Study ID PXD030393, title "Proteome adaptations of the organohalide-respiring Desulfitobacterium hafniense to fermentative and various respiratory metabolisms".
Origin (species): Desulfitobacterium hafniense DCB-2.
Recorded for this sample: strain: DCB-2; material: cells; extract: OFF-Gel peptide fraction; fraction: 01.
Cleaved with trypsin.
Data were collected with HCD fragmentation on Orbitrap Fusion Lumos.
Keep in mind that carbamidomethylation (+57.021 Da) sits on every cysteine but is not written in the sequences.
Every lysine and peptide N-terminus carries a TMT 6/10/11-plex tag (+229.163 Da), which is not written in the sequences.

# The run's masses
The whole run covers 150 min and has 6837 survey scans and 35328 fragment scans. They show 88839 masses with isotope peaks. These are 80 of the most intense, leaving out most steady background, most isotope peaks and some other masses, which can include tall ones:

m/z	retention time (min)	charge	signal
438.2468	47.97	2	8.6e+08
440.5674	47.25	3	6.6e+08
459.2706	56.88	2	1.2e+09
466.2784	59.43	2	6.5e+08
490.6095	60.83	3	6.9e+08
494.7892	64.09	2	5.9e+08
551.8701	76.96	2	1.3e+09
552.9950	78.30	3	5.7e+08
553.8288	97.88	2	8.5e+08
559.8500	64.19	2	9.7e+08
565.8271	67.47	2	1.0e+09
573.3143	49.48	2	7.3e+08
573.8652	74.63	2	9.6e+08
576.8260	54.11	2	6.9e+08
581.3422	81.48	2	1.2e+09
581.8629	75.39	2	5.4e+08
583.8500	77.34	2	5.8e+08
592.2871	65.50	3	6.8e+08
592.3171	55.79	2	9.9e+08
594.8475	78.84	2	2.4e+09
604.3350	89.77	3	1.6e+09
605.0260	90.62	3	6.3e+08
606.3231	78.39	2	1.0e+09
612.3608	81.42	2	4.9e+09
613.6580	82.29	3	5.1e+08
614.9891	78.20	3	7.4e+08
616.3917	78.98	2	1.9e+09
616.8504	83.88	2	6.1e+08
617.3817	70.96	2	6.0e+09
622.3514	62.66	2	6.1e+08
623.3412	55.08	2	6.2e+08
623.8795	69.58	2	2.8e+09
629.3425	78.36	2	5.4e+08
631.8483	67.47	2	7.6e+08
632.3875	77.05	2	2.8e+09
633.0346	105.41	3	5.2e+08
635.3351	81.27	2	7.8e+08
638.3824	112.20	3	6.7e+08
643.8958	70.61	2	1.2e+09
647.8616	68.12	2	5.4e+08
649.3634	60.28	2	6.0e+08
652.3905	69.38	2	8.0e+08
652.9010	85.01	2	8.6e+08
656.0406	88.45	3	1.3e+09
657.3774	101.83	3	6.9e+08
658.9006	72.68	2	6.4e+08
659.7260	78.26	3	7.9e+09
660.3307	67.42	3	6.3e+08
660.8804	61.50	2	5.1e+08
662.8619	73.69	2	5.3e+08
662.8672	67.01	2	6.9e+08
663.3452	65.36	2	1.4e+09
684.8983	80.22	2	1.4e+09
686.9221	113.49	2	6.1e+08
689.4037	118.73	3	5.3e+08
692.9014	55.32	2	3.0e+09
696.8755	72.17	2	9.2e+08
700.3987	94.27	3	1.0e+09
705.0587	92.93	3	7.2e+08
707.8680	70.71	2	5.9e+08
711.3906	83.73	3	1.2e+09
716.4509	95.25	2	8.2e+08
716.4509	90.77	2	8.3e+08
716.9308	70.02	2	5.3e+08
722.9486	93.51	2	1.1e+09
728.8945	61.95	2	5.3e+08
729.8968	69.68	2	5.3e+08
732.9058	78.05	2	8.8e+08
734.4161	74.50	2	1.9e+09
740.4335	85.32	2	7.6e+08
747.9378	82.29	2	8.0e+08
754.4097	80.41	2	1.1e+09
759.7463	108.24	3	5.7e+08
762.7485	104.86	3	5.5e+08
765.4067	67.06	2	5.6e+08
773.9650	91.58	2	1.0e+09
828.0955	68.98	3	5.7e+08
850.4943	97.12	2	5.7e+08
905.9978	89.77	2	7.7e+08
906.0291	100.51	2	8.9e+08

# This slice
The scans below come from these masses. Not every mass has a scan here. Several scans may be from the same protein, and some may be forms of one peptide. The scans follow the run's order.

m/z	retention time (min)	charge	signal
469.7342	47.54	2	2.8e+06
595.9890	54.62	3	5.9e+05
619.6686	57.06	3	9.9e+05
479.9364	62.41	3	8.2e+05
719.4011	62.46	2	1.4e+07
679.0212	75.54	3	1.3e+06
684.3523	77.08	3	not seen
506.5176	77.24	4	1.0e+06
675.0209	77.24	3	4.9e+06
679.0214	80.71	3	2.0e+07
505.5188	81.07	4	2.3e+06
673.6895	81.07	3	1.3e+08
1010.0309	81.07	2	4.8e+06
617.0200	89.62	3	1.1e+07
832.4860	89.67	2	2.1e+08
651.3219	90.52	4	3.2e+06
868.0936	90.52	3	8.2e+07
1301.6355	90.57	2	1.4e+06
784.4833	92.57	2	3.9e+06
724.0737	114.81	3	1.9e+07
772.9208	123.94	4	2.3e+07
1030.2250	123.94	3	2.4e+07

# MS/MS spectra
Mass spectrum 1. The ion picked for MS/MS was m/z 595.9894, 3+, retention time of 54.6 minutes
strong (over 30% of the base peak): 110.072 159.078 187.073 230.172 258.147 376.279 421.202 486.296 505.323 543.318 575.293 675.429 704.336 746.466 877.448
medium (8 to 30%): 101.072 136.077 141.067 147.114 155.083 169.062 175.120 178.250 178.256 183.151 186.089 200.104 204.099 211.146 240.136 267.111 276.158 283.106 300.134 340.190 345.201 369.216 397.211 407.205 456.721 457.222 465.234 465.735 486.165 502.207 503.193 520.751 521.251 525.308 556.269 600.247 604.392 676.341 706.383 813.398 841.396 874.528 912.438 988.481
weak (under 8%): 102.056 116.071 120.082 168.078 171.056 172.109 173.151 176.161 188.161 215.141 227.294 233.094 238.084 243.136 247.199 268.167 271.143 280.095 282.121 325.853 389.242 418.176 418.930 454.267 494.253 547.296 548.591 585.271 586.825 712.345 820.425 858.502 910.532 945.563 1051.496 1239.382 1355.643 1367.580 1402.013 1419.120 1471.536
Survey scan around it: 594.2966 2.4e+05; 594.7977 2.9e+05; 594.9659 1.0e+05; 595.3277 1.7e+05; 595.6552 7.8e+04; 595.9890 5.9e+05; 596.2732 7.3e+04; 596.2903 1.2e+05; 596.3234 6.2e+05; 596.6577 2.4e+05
Fragment ions:
y1 +K	376.279
y2 +E	505.323
y3 +V	604.392
y4 +A	675.429
y5 +A	746.466
y6 +Q	874.528
y7 +A	945.563
b1 +D	345.201
b3 +TE	575.293
b4 +E	704.336
b5 +H	841.396
b5^2+	421.202
b6 +A	912.438
b6^2+	456.721
b7^2+ +Q	520.751
b8^2+ +A	556.269
a3	547.296
a4	676.341
a5	813.398
int(AQA)	271.143
Q immonium	101.072
E immonium	102.056
H immonium	110.072
whole tag	230.172
b7^2+ 13C	521.251
Possible identities: {"DTEEHAQAAVEK": "high, 99%"}

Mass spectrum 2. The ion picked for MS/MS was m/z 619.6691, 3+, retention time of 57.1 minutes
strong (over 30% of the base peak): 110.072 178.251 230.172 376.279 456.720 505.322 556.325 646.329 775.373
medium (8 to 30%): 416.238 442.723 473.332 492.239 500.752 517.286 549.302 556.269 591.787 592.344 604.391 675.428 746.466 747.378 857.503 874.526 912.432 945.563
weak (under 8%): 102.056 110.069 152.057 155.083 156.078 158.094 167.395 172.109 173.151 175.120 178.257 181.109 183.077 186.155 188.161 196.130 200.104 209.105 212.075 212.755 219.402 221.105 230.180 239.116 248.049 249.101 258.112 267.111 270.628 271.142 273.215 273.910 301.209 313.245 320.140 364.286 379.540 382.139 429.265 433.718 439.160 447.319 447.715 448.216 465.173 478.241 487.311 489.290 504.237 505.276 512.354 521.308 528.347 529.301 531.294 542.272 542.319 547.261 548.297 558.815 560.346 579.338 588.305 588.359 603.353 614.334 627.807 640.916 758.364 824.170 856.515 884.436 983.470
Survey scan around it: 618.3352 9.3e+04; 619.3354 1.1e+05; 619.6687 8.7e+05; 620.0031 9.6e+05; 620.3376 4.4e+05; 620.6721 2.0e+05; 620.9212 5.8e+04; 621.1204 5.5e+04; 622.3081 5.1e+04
Compared with scan 1, this peptide measures about 71.04 Da heavier. The peaks in common include scan 1's y1, y2, y3, y4, y5, y6 and y7. Shifted by that mass, divided by the ion's charge: that scan's b1 to 416.238 (b2 here), b3 to 646.329 (b4 here), b4 to 775.373 (b5 here), b5 to 912.432 (b6 here), b5^2+ to 456.720 (b6^2+ here).
Fragment ions:
y1 +K	376.279
y2 +E	505.322
y3 +V	604.391
y4 +A	675.428
y5 +A	746.466
y6 +Q	874.526
y7 +A	945.563
b1 +A	301.209
b2 +D	416.238
b3 +T	517.286
b4 +E	646.329
b5 +E	775.373
b6 +H	912.432
b6^2+	456.720
b7 +A	983.470
b7^2+	492.239
b8^2+ +Q	556.269
b9^2+ +A	591.787
y2-H2O	487.311
y6-H2O	856.515
y6-NH3	857.503
b6-H2O^2+	447.715
b8-H2O^2+	547.261
a1	273.215
a3	489.290
a5	747.378
a6	884.436
int(AQ-CO)	172.109
int(HA-CO)	181.109
int(AQ)	200.104
int(HA)	209.105
int(EH-CO)	239.116
int(EH-H2O)	249.101
int(EH)	267.111
int(AQA)	271.142
E immonium	102.056
H immonium	110.072
whole tag	230.172
Possible identities: {"ADTEEHAQAAVEK": "high, 99%"}

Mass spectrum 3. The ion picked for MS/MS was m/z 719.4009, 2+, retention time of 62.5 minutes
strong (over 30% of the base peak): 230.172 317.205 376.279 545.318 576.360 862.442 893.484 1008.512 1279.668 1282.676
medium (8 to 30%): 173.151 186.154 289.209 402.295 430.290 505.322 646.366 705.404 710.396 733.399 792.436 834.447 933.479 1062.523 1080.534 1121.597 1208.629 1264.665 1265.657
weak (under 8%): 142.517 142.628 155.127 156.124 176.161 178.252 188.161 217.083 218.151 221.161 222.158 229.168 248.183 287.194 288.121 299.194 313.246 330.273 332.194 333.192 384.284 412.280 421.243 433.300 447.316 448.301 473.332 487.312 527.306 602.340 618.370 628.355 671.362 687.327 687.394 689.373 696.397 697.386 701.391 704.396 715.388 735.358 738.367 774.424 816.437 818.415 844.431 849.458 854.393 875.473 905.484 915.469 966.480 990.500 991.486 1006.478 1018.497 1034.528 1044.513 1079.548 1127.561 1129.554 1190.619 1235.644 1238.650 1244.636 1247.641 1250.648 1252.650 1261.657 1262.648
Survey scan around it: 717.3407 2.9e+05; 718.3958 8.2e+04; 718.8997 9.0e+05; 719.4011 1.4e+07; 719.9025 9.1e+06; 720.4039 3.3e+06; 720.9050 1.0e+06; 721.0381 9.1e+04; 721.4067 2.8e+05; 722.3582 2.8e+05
Fragment ions:
y1 +K	376.279
y2 +E	505.322
y3 +A	576.360
y4 +E	705.404
y5 +S	792.436
y6 +T	893.484
y7 +D	1008.512
y8 +I	1121.597
b1 +S	317.205
b2 +I	430.290
b3 +D	545.318
b4 +T	646.366
b5 +S	733.399
b6 +E	862.442
b7 +A	933.479
b8 +E	1062.523
y2-H2O	487.312
y4-H2O	687.394
y5-H2O	774.424
y6-H2O	875.473
y7-H2O	990.500
y7-NH3	991.486
b2-H2O	412.280
b3-H2O	527.306
b4-H2O	628.355
b5-H2O	715.388
b6-H2O	844.431
b7-H2O	915.469
b8-H2O	1044.513
a1	289.209
a2	402.295
a4	618.370
a6	834.447
a7	905.484
a8	1034.528
precursor-H2O^2+	710.396
int(DT)	217.083
int(SEA)	288.121
whole tag	230.172
Possible identities: {"SIDTSEAEK": "high, 99%"}

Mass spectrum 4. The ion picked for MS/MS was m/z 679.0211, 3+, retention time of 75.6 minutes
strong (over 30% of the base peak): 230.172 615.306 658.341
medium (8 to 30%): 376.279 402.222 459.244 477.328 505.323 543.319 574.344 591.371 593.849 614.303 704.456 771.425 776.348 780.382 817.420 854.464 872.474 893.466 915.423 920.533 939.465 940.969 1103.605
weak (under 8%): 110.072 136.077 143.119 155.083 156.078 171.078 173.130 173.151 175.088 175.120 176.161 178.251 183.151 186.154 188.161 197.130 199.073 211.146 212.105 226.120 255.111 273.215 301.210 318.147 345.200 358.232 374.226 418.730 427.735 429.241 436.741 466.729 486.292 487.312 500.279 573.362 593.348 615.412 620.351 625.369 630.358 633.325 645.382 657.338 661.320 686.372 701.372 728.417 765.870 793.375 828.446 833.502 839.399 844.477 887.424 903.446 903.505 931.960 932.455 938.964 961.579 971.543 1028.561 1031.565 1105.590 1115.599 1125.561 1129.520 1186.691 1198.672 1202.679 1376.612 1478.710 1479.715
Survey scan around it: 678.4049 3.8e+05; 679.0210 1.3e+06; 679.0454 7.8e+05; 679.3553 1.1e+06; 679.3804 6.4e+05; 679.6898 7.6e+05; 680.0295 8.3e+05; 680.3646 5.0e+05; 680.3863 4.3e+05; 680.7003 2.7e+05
Fragment ions:
y1 +K	376.279
y2 +E	505.323
y3 +D	620.351
y4 +C	780.382
y5 +L	893.466
y7 +PI	1103.605
y8^2+ +R	630.358
y11^2+ +GW(+15.99)D	817.420
b2 +GD	402.222
b3 +G	459.244
b4 +W(+15.99)	661.320
b5 +D	776.348
b6 +R	932.455
b6^2+	466.729
b11^2+	765.870
y2-H2O	487.312
b6-NH3	915.423
b8-NH3	1125.561
a2	374.226
a4	633.325
whole tag	230.172
Possible identities: {"GDGW(+15.99)DRPILCDEK": "fairly high, 90%"}

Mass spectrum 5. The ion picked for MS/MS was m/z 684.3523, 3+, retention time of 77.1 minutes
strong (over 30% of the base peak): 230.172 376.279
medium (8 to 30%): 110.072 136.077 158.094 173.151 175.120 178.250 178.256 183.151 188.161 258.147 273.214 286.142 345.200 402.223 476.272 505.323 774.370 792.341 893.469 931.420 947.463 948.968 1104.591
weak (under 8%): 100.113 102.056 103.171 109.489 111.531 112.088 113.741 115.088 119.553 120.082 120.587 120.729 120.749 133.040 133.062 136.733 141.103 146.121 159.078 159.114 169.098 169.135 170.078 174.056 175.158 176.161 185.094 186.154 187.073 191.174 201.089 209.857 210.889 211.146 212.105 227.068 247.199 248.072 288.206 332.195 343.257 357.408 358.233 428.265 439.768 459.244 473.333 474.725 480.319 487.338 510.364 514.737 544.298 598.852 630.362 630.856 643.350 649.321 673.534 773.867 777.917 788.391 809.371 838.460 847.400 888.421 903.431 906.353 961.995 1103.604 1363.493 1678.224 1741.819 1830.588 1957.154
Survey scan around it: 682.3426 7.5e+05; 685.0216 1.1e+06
Against scan 4, this peptide measures about 15.99 Da heavier. Shared peaks include scan 4's b2, b3, y1, y2, y5, y7 and y8^2+. Moved by the same mass, divided by the ion's charge: that scan's b5 to 792.341, b6^2+ to 474.725, b11^2+ to 773.867.
Fragment ions:
y1 +K	376.279
y2 +E	505.323
y5 +LCD	893.469
y7 +PI	1103.604
y8^2+ +R	630.362
b2 +GD	402.223
b3 +G	459.244
b5 +W(+31.99)D	792.341
b6^2+ +R	474.725
b11^2+	773.867
y10-NH3^2+	788.391
b6-NH3	931.420
b7-NH3^2+	514.737
E immonium	102.056
R-NH3 immonium	112.088
whole tag	230.172
Possible identities: {"GDGW(+31.99)DRPILCDEK": "fairly high, 85%"}

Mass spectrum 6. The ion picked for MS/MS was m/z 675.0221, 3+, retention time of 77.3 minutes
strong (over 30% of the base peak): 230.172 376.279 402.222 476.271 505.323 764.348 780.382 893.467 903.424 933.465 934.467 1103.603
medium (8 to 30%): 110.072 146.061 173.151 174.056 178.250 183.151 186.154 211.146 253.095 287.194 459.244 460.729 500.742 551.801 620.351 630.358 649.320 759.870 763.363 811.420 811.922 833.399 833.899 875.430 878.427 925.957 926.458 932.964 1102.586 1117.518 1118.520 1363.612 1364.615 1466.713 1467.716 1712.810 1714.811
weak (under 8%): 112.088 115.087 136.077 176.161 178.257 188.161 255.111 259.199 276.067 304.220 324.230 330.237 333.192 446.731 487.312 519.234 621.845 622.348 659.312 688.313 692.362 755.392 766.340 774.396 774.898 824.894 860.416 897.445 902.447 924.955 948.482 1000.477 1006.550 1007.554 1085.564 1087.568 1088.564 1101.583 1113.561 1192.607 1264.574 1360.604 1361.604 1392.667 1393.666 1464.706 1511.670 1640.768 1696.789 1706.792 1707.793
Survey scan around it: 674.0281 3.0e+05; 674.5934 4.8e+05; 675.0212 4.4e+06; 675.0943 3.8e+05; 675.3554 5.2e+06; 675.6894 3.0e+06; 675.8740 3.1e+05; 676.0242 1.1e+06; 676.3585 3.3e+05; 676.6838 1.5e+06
Against scan 4, this peptide measures about 12.00 Da lighter. Shared peaks include scan 4's b3, y1, y2, y3, y4, y5, y7 and y8^2+. Moved by the same mass, divided by the ion's charge: that scan's b4 to 649.320, b5 to 764.348, b6^2+ to 460.729, b11^2+ to 759.870, y11^2+ to 811.420.
Fragment ions:
y1 +K	376.279
y2 +E	505.323
y3 +D	620.351
y4 +C	780.382
y5 +L	893.467
y6 +I	1006.550
y7 +P	1103.603
y8^2+ +R	630.358
y11^2+ +GW(+3.99)D	811.420
b1 +G	287.194
b2 +D	402.222
b3 +G	459.244
b4 +W(+3.99)	649.320
b5 +D	764.348
b6^2+ +R	460.729
b11^2+	759.870
y2-H2O	487.312
y4-NH3	763.363
y8-NH3^2+	621.845
y10-NH3^2+	774.396
y12-NH3^2+	860.416
b6-H2O	902.447
b6-NH3	903.424
b7-NH3	1000.477
b7-NH3^2+	500.742
b8-NH3	1113.561
a1	259.199
int(PI-CO)	183.151
int(PI)	211.146
int(CD)	276.067
int(PIL)	324.230
int(GW(+3.99)DR)	519.234
R-NH3 immonium	112.088
whole tag	230.172
y8-NH3^2+ 13C	622.348
y10-NH3^2+ 13C	774.898
y11^2+ 13C	811.922
y6 13C	1007.554
Possible identities: {"GDGW(+3.99)DRPILCDEK": "fairly high, 90%"}

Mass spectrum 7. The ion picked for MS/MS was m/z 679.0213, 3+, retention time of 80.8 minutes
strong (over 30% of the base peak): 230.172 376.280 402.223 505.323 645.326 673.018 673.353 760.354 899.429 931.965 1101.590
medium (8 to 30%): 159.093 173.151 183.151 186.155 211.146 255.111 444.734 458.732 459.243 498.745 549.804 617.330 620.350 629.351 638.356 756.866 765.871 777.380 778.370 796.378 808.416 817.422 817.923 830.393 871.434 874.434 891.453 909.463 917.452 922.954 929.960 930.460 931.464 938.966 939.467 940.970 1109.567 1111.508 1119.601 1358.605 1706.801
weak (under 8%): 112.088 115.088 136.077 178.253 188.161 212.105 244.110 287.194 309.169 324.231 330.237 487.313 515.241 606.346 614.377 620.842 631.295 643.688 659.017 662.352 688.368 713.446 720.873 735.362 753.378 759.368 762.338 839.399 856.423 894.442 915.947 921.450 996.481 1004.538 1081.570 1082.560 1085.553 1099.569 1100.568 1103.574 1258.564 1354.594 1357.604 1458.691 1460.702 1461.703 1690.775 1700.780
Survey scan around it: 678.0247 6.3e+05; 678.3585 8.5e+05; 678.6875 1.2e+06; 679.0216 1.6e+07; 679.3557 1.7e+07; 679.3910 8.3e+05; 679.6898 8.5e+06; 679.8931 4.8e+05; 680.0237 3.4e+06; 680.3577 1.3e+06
Fragment ions: no assignments
Possible identities: no reliable match

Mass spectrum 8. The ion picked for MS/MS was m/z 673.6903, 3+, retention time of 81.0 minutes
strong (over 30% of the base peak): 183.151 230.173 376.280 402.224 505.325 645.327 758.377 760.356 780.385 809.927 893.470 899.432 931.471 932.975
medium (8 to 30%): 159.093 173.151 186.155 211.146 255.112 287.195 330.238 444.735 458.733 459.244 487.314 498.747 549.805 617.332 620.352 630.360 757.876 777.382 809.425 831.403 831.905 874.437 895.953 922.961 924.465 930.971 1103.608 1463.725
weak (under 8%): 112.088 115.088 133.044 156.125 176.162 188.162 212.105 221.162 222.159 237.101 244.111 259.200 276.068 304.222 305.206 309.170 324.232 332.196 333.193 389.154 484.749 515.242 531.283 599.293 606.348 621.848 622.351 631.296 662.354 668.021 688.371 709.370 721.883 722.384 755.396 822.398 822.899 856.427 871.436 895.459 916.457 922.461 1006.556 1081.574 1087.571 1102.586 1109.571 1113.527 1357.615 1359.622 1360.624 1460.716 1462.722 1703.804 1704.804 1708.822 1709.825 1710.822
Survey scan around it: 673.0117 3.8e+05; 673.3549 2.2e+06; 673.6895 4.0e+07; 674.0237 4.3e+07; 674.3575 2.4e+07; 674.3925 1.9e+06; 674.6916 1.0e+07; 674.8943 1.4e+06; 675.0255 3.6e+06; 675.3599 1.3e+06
Against scan 6, the neutral mass is about 4.00 Da lighter. The peaks in common include that scan's y1, y2, y3, y4, y5, y6, y7 and y8^2+. Shifted by that mass, divided by the ion's charge: that scan's b4 to 645.327, b5 to 760.356, b6^2+ to 458.733, b11^2+ to 757.876, y11^2+ to 809.425.
Fragment ions:
y1 +K	376.280
y2 +E	505.325
y3 +D	620.352
y4 +C	780.385
y5 +L	893.470
y6 +I	1006.556
y7 +P	1103.608
y8^2+ +R	630.360
y11^2+ +GWD	809.425
b1 +G	287.195
b2 +D	402.224
b3 +G	459.244
b4 +W	645.327
b5 +D	760.356
b6 +R	916.457
b6^2+	458.733
b11^2+	757.876
b12^2+ +E	822.398
y2-H2O	487.314
y8-NH3^2+	621.848
b6-NH3	899.432
b7-NH3^2+	498.747
b8-NH3	1109.571
a1	259.200
a4	617.332
precursor-NH3^3+	668.021
int(PI-CO)	183.151
int(PI)	211.146
int(GW)	244.111
int(CD)	276.068
int(PIL)	324.232
int(LCD)	389.154
int(GWDR)	515.242
int(PILCD)	599.293
R-NH3 immonium	112.088
C(cam) immonium	133.044
W immonium	159.093
whole tag	230.173
y8-NH3^2+ 13C	622.351
b11^2+ 13C	758.377
y11^2+ 13C	809.927
b12^2+ 13C	822.899
Possible identities: {"GDGWDRPILCDEK": "high, 99%"}

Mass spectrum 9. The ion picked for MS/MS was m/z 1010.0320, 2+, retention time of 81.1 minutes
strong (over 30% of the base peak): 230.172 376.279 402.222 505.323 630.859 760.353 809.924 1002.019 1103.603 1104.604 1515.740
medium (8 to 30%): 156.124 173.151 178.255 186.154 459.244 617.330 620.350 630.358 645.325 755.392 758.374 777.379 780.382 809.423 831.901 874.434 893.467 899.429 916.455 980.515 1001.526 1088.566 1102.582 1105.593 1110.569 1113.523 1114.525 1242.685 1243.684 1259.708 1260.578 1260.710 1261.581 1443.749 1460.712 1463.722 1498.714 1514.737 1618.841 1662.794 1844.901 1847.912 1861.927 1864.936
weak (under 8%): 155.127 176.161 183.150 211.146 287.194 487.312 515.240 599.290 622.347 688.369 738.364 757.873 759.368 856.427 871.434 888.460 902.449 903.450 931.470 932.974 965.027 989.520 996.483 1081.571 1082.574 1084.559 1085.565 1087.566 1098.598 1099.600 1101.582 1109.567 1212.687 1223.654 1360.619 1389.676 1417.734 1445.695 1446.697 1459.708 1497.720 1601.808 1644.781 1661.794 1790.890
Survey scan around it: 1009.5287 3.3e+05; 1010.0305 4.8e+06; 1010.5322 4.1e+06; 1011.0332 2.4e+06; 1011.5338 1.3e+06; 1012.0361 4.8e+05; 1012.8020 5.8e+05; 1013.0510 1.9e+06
Same neutral mass as scan 8, in a different charge state and at about the same time. Shared peaks include that scan's y1, y2, y3, y4, y5, y7, y8^2+ and y11^2+.
Fragment ions:
y1 +K	376.279
y2 +E	505.323
y3 +D	620.350
y4 +C	780.382
y5 +L	893.467
y7 +PI	1103.603
y8 +R	1259.708
y8^2+	630.358
y11^2+ +GWD	809.423
b1 +G	287.194
b2 +D	402.222
b3 +G	459.244
b4 +W	645.325
b5 +D	760.353
b6 +R	916.455
b11	1514.737
b11^2+	757.873
y2-H2O	487.312
y6-NH3	989.520
y8-NH3	1242.685
b6-NH3	899.429
b7-NH3	996.483
b8-NH3	1109.567
b11-NH3	1497.720
a4	617.330
a6	888.460
precursor-NH3^2+	1001.526
int(GWDR)	515.240
int(PILCD)	599.290
whole tag	230.172
precursor-NH3^2+ 13C	1002.019
y7 13C	1104.604
b8-NH3 13C	1110.569
y8-NH3 13C	1243.684
Possible identities: {"GDGWDRPILCDEK": "high, 99%"}

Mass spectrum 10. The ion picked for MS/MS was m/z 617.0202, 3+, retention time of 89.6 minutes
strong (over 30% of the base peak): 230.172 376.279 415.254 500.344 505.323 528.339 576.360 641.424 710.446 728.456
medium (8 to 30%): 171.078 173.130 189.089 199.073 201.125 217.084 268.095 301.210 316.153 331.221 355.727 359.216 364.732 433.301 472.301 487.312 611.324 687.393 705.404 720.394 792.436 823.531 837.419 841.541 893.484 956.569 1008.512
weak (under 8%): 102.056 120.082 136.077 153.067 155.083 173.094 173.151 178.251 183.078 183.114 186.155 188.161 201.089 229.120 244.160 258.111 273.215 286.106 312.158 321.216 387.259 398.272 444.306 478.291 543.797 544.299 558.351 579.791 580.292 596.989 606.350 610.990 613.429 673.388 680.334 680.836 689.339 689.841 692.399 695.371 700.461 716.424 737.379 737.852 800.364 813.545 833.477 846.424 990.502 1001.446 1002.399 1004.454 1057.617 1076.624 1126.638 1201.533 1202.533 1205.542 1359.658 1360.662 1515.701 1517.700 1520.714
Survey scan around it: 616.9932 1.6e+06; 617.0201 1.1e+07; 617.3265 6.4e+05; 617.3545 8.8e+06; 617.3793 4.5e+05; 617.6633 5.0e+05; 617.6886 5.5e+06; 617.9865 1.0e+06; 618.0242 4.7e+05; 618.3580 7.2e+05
Against scan 3, the neutral mass is about 411.25 Da heavier. Shared peaks include that scan's y1, y2, y3, y4, y5, y6 and y7. Shifted by that mass: scan 3's b1 to 728.456 (b5 here), b2 to 841.541 (b6 here), b3 to 956.569 (b7 here), b4 to 1057.617 (b8 here).
Fragment ions:
y1 +K	376.279
y2 +E	505.323
y3 +A	576.360
y4 +E	705.404
y5 +S	792.436
y6 +T	893.484
y7 +D	1008.512
b1 +A	301.210
b2 +N	415.254
b3 +I	528.339
b4 +L	641.424
b5 +S	728.456
b6 +I	841.541
b7 +D	956.569
b8 +T	1057.617
y2-H2O	487.312
y2-H2O^2+	244.160
y3-H2O	558.351
y4-H2O	687.393
y7-H2O	990.502
b5-H2O	710.446
b6-H2O	823.531
b9-H2O	1126.638
a1	273.215
a2	387.259
a3	500.344
a4	613.429
a5	700.461
a6	813.545
int(TS-H2O)	171.078
int(EA-CO)	173.094
int(LS-CO)	173.130
int(EA-H2O)	183.078
int(LS-H2O)	183.114
int(TS)	189.089
int(DT-H2O)	199.073
int(EA)	201.089
int(LS)	201.125
int(DT)	217.084
int(ID)	229.120
int(SID)	316.153
E immonium	102.056
whole tag	230.172
Possible identities: {"ANILSIDTSEAEK": "high, 99%"}

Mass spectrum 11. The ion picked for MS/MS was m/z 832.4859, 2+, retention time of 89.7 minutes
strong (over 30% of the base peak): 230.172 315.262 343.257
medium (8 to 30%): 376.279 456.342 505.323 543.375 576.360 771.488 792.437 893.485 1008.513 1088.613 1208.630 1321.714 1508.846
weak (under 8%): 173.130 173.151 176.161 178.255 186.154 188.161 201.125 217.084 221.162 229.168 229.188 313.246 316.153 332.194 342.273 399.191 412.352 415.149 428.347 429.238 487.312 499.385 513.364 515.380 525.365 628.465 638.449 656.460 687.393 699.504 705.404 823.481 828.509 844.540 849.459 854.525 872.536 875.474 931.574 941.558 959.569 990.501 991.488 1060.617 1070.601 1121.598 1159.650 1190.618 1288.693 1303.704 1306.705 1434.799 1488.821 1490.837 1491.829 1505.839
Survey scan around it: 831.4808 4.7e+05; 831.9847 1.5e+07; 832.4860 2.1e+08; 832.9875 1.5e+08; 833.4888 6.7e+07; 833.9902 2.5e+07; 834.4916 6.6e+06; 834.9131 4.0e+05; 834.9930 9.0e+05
Relative to scan 10, this peptide measures about 185.08 Da lighter. The peaks in common include scan 10's y1, y2, y3, y4, y5, y6 and y7. Moved by the same mass: scan 10's b3 to 343.257 (b1 here), b4 to 456.342 (b2 here), b5 to 543.375 (b3 here), b6 to 656.460 (b4 here), b7 to 771.488 (b5 here).
Fragment ions:
y1 +K	376.279
y2 +E	505.323
y3 +A	576.360
y4 +E	705.404
y5 +S	792.437
y6 +T	893.485
y7 +D	1008.513
y8 +I	1121.598
y9 +S	1208.630
y10 +L	1321.714
b1 +I	343.257
b2 +L	456.342
b3 +S	543.375
b4 +I	656.460
b5 +D	771.488
b6 +T	872.536
b7 +S	959.569
b8 +E	1088.613
b9 +A	1159.650
b10 +E	1288.693
y2-H2O	487.312
y4-H2O	687.393
y6-H2O	875.474
y7-H2O	990.501
y7-NH3	991.488
y9-H2O	1190.618
y10-H2O	1303.704
b3-H2O	525.365
b4-H2O	638.449
b6-H2O	854.525
b7-H2O	941.558
b8-H2O	1070.601
a1	315.262
a2	428.347
a3	515.380
a4	628.465
a6	844.540
a7	931.574
a8	1060.617
precursor-H2O^2+	823.481
int(LS-CO)	173.130
int(LS)	201.125
int(DT)	217.084
int(SID)	316.153
int(LSID)	429.238
whole tag	230.172
Possible identities: {"ILSIDTSEAEK": "high, 99%"}

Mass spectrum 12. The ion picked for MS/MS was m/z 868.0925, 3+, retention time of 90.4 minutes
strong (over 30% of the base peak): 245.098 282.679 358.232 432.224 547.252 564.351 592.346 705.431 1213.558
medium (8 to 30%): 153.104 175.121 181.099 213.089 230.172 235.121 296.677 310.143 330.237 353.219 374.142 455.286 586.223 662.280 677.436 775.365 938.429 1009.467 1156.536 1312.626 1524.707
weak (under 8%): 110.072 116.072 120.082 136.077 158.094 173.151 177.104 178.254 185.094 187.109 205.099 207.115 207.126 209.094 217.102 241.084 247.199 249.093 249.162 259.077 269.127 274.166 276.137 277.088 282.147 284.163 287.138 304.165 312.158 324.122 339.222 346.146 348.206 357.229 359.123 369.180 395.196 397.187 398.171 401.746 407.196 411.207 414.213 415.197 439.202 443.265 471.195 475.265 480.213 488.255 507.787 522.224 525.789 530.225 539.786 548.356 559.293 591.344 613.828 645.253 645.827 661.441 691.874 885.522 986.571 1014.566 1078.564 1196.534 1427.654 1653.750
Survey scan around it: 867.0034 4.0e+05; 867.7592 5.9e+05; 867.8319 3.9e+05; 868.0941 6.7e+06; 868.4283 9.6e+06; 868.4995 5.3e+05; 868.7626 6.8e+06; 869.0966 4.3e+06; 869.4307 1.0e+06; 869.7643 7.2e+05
Fragment ions:
y1 +R	175.121
y2 +E	304.165
y3 +Q	432.224
y4 +D	547.252
y5 +D	662.280
y6 +I	775.365
y7 +Y	938.429
y8 +A	1009.467
y9 +F	1156.536
y10 +G	1213.558
y11 +V	1312.626
y12 +D	1427.654
y13 +P	1524.707
y14 +E	1653.750
b1 +Q	358.232
b2 +P	455.286
b3 +H	592.346
b3^2+	296.677
b4 +L	705.431
b4^2+	353.219
b5^2+ +P	401.746
b6^2+ +M(+15.99)	475.265
b7 +E	1078.564
b7^2+	539.786
b9^2+ +PD	645.827
y1-NH3	158.094
y2-NH3	287.138
y3-H2O	414.213
y3-NH3	415.197
y4-NH3	530.225
y5-NH3	645.253
y10-NH3	1196.534
b6-CH4SO	885.522
b7-CH4SO	1014.566
a1	330.237
a3	564.351
a4	677.436
int(GF-CO)	177.104
int(PD-CO)	185.094
int(GF)	205.099
int(PH-CO)	207.126
int(PD)	213.089
int(PM(+15.99)-CO)	217.102
int(PH)	235.121
int(PM(+15.99))	245.098
int(M(+15.99)E-CO)	249.093
int(M(+15.99)E-H2O)	259.077
int(GFA)	276.137
int(M(+15.99)E)	277.088
int(PDV)	312.158
int(PHL)	348.206
int(DDQ)	359.123
int(PDVG)	369.180
int(PM(+15.99)E)	374.142
int(GFAY)	439.202
int(PM(+15.99)EP)	471.195
int(PM(+15.99)EPD)	586.223
H immonium	110.072
F immonium	120.082
Y immonium	136.077
whole tag	230.172
Possible identities: {"QPHLPM(+15.99)EPDVGFAYIDDQER": "high, 99%"}

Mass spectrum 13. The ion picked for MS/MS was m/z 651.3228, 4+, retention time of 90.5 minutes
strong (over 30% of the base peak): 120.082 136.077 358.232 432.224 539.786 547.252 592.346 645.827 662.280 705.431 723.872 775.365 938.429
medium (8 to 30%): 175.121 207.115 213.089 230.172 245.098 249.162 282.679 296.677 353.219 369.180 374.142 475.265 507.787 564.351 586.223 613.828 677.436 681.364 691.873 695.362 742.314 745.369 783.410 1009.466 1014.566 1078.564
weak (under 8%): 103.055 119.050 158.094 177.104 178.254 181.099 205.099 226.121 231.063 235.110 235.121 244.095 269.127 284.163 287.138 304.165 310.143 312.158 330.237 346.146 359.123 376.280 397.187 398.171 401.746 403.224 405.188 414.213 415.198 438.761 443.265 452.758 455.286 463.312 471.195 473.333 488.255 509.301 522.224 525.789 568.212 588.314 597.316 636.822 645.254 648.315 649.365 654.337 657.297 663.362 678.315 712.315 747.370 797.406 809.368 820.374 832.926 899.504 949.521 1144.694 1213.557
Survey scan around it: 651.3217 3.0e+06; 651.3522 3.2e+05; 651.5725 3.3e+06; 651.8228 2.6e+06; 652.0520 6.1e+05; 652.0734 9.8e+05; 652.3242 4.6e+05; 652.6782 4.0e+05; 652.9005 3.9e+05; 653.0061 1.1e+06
Same neutral mass as scan 12, at another charge and at about the same time. Recurring here: scan 12's y2, y3, y4, y5, y6, y7, y8 and y10.
Fragment ions:
y1 +R	175.121
y2 +E	304.165
y3 +Q	432.224
y4 +D	547.252
y5 +D	662.280
y6 +I	775.365
y7 +Y	938.429
y8 +A	1009.466
y10 +GF	1213.557
b1 +Q	358.232
b2 +P	455.286
b3 +H	592.346
b3^2+	296.677
b4 +L	705.431
b4^2+	353.219
b5^2+ +P	401.746
b6 +M(+15.99)	949.521
b6^2+	475.265
b7 +E	1078.564
b7^2+	539.786
b8^2+ +P	588.314
b9^2+ +D	645.827
b10^2+ +V	695.362
b11^2+ +G	723.872
b12^2+ +F	797.406
b13^2+ +A	832.926
y1-NH3	158.094
y2-NH3	287.138
y3-H2O	414.213
y3-NH3	415.198
y5-NH3	645.254
b7-CH4SO	1014.566
b9-H2O^2+	636.822
a1	330.237
a3	564.351
a4	677.436
int(GF-CO)	177.104
int(GF)	205.099
int(AY-CO)	207.115
int(PD)	213.089
int(DD)	231.063
int(AY)	235.110
int(PH)	235.121
int(DQ)	244.095
int(PM(+15.99))	245.098
int(PDV)	312.158
int(DDQ)	359.123
int(PDVG)	369.180
int(PM(+15.99)E)	374.142
int(PM(+15.99)EP)	471.195
int(PM(+15.99)EPD)	586.223
F immonium	120.082
Y immonium	136.077
whole tag	230.172
Possible identities: {"QPHLPM(+15.99)EPDVGFAYIDDQER": "high, 99%"}

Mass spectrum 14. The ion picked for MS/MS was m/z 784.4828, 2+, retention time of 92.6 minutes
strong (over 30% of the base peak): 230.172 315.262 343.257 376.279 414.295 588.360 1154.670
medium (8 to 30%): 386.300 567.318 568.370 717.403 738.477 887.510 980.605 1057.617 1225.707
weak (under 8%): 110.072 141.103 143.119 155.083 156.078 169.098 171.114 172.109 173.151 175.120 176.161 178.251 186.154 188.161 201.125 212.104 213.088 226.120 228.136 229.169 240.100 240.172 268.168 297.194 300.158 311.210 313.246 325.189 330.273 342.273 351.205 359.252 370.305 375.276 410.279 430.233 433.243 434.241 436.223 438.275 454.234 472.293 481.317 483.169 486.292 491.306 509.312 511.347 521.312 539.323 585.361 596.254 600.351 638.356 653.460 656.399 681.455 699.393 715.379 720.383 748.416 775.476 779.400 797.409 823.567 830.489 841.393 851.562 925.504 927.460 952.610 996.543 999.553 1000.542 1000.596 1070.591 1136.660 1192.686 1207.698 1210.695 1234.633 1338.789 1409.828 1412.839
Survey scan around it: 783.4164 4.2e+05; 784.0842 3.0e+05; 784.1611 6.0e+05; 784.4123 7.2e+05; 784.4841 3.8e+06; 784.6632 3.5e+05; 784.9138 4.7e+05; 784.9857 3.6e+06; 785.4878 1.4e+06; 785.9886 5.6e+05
Fragment ions:
y1 +K	376.279
y2 +D	491.306
y3 +P	588.360
y4 +E	717.403
y5 +L	830.489
y6 +G	887.510
y7 +L	1000.596
y8 +G	1057.617
y9 +P	1154.670
y10 +A	1225.707
b1 +I	343.257
b2 +A	414.295
b3 +P	511.347
b4 +G	568.370
b5 +L	681.455
b6 +G	738.477
b7 +L	851.562
b8 +E	980.605
b10 +PD	1192.686
y1-NH3	359.252
y4-H2O	699.393
y9-H2O	1136.660
y10-H2O	1207.698
a1	315.262
a2	386.300
a5	653.460
a7	823.567
a8	952.610
precursor-H2O^2+	775.476
int(AP-CO)	141.103
int(GL-CO)	143.119
int(PG)	155.083
int(AP)	169.098
int(GL)	171.114
int(PD)	213.088
int(APG)	226.120
int(GLG)	228.136
int(PGL)	268.168
int(GLE)	300.158
int(PGLG)	325.189
int(PGLGL)	438.275
int(PGLGLE)	567.318
whole tag	230.172
Possible identities: {"IAPGLGLEPDK": "high, 99%"}

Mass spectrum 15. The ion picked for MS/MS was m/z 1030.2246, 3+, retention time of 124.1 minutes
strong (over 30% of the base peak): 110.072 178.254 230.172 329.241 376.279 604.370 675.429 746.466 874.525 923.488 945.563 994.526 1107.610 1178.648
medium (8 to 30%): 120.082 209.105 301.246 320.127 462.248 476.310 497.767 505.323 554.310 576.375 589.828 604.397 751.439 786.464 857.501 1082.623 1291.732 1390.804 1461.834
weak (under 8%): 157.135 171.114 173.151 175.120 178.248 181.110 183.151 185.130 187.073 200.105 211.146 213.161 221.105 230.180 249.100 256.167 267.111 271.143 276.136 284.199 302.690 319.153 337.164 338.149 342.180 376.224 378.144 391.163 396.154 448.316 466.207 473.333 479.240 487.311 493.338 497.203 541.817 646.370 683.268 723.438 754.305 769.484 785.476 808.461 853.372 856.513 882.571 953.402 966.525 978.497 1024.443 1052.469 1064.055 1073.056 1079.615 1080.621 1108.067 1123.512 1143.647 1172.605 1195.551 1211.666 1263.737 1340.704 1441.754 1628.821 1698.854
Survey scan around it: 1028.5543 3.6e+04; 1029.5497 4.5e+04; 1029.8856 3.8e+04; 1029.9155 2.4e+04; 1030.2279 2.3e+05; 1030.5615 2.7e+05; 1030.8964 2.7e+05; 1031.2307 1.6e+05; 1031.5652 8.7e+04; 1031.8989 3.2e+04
Relative to scan 2, the neutral mass is about 1231.67 Da heavier. Shared peaks include that scan's y1, y2, y3, y4, y5, y6 and y7. Moved by the same mass, divided by the ion's charge: scan 2's b7^2+ to 1108.067 (b19^2+ here).
Fragment ions:
y1 +K	376.279
y2 +E	505.323
y3 +V	604.397
y4 +A	675.429
y5 +A	746.466
y6 +Q	874.525
y7 +A	945.563
y8 +H	1082.623
y8^2+	541.817
y9 +E	1211.666
y10 +E	1340.704
y11 +T	1441.754
y14 +AAD	1698.854
b1 +V	329.241
b2 +F	476.310
b3 +Q	604.370
b4 +F	751.439
b5 +G	808.461
b6 +D	923.488
b7 +A	994.526
b8 +I	1107.610
b9 +A	1178.648
b10 +I	1291.732
b11 +V	1390.804
b12 +A	1461.834
b19^2+	1108.067
y2-H2O	487.311
y6-H2O	856.513
y6-NH3	857.501
a1	301.246
a2	448.316
a3	576.375
a7	966.525
a8	1079.615
a10	1263.737
int(AI-CO)	157.135
int(VA)	171.114
int(HA-CO)	181.110
int(AI)	185.130
int(DA)	187.073
int(AQ)	200.105
int(HA)	209.105
int(IV)	213.161
int(EH-H2O)	249.100
int(AIA)	256.167
int(EH)	267.111
int(AQA)	271.143
int(FQ)	276.136
int(AIV)	284.199
int(FGD)	320.127
int(HAQ)	337.164
int(EHA)	338.149
int(AQAA)	342.180
int(EEH-H2O)	378.144
int(FGDA)	391.163
int(EEH)	396.154
int(EHAQ)	466.207
int(TEEH)	497.203
H immonium	110.072
F immonium	120.082
whole tag	230.172
Possible identities: {"VFQFGDAIAIVAADTEEHAQAAVEK": "high, 99%"}

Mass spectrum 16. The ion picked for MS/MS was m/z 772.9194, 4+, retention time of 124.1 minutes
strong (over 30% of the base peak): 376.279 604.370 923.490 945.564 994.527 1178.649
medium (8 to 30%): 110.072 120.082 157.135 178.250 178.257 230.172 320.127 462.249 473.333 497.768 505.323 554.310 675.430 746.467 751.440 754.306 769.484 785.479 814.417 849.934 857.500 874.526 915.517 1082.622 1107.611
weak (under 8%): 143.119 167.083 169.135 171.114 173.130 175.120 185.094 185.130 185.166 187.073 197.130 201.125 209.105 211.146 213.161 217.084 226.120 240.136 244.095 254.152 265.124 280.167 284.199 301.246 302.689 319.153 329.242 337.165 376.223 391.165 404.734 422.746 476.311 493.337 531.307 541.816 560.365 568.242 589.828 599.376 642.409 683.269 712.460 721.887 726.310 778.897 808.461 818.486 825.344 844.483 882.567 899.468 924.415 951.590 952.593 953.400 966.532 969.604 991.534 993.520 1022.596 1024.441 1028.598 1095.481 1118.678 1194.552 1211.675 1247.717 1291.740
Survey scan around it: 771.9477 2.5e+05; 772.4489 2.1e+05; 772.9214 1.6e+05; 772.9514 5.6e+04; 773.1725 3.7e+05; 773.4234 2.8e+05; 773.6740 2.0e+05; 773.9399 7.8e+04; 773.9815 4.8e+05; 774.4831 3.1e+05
The same neutral mass as scan 15, at another charge and at about the same time. The peaks in common include that scan's y2, y4, y5, y6, y7, y8, y8^2+ and y9.
Fragment ions:
y1 +K	376.279
y2 +E	505.323
y4 +AV	675.430
y5 +A	746.467
y6 +Q	874.526
y7 +A	945.564
y8 +H	1082.622
y8^2+	541.816
y9 +E	1211.675
y12^2+ +DTE	778.897
y13^2+ +A	814.417
y14^2+ +A	849.934
y15^2+ +V	899.468
y17^2+ +AI	991.534
b1 +V	329.242
b2 +F	476.311
b3 +Q	604.370
b4 +F	751.440
b5 +G	808.461
b6 +D	923.490
b7 +A	994.527
b8 +I	1107.611
b9 +A	1178.649
b10 +I	1291.740
y6-NH3	857.500
a1	301.246
a7	966.532
int(VA-CO)	143.119
int(AI-CO)	157.135
int(VA)	171.114
int(AI)	185.130
int(IV-CO)	185.166
int(DA)	187.073
int(HA)	209.105
int(IV)	213.161
int(DT)	217.084
int(GDA)	244.095
int(AIV)	284.199
int(FGD)	320.127
int(HAQ)	337.165
int(FGDA)	391.165
H immonium	110.072
F immonium	120.082
whole tag	230.172
Possible identities: {"VFQFGDAIAIVAADTEEHAQAAVEK": "high, 99%"}

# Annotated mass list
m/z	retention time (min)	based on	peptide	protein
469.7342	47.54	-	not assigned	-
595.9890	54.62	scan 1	DTEEHAQAAVEK	Aldehyde oxidase and xanthine dehydrogenase molybdopterin binding (B8G1B6)
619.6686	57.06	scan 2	ADTEEHAQAAVEK	Aldehyde oxidase and xanthine dehydrogenase molybdopterin binding (B8G1B6)
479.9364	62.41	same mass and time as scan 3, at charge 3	SIDTSEAEK	Aldehyde oxidase and xanthine dehydrogenase molybdopterin binding (B8G1B6)
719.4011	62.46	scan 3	SIDTSEAEK	Aldehyde oxidase and xanthine dehydrogenase molybdopterin binding (B8G1B6)
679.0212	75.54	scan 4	GDGW(+15.99)DRPILCDEK	Aldehyde oxidase and xanthine dehydrogenase molybdopterin binding (B8G1B6)
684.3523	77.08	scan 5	GDGW(+31.99)DRPILCDEK	Aldehyde oxidase and xanthine dehydrogenase molybdopterin binding (B8G1B6)
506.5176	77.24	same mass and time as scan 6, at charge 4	GDGW(+3.99)DRPILCDEK	Aldehyde oxidase and xanthine dehydrogenase molybdopterin binding (B8G1B6)
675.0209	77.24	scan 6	GDGW(+3.99)DRPILCDEK	Aldehyde oxidase and xanthine dehydrogenase molybdopterin binding (B8G1B6)
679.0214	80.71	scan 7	not assigned	-
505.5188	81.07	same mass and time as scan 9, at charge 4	GDGWDRPILCDEK	Aldehyde oxidase and xanthine dehydrogenase molybdopterin binding (B8G1B6)
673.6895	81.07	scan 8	GDGWDRPILCDEK	Aldehyde oxidase and xanthine dehydrogenase molybdopterin binding (B8G1B6)
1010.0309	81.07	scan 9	GDGWDRPILCDEK	Aldehyde oxidase and xanthine dehydrogenase molybdopterin binding (B8G1B6)
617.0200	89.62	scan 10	ANILSIDTSEAEK	Aldehyde oxidase and xanthine dehydrogenase molybdopterin binding (B8G1B6)
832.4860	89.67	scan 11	ILSIDTSEAEK	Aldehyde oxidase and xanthine dehydrogenase molybdopterin binding (B8G1B6)
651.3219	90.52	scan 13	QPHLPM(+15.99)EPDVGFAYIDDQER	Aldehyde oxidase and xanthine dehydrogenase molybdopterin binding (B8G1B6)
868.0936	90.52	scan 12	QPHLPM(+15.99)EPDVGFAYIDDQER	Aldehyde oxidase and xanthine dehydrogenase molybdopterin binding (B8G1B6)
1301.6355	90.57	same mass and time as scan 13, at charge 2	QPHLPM(+15.99)EPDVGFAYIDDQER	Aldehyde oxidase and xanthine dehydrogenase molybdopterin binding (B8G1B6)
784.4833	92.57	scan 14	IAPGLGLEPDK	Aldehyde oxidase and xanthine dehydrogenase molybdopterin binding (B8G1B6)
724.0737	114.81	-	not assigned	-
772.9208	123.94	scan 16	VFQFGDAIAIVAADTEEHAQAAVEK	Aldehyde oxidase and xanthine dehydrogenase molybdopterin binding (B8G1B6)
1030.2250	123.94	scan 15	VFQFGDAIAIVAADTEEHAQAAVEK	Aldehyde oxidase and xanthine dehydrogenase molybdopterin binding (B8G1B6)

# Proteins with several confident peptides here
- Scans 1, 2, 3, 4, 5, 6, 8, 9, 10, 11, 12, 13, 14, 15 and 16: 9 peptides of Aldehyde oxidase and xanthine dehydrogenase molybdopterin binding (Dhaf_3146, B8G1B6). These scans cover residues 220-232, 262-299, 364-383 and 400-410 of its 910 residues.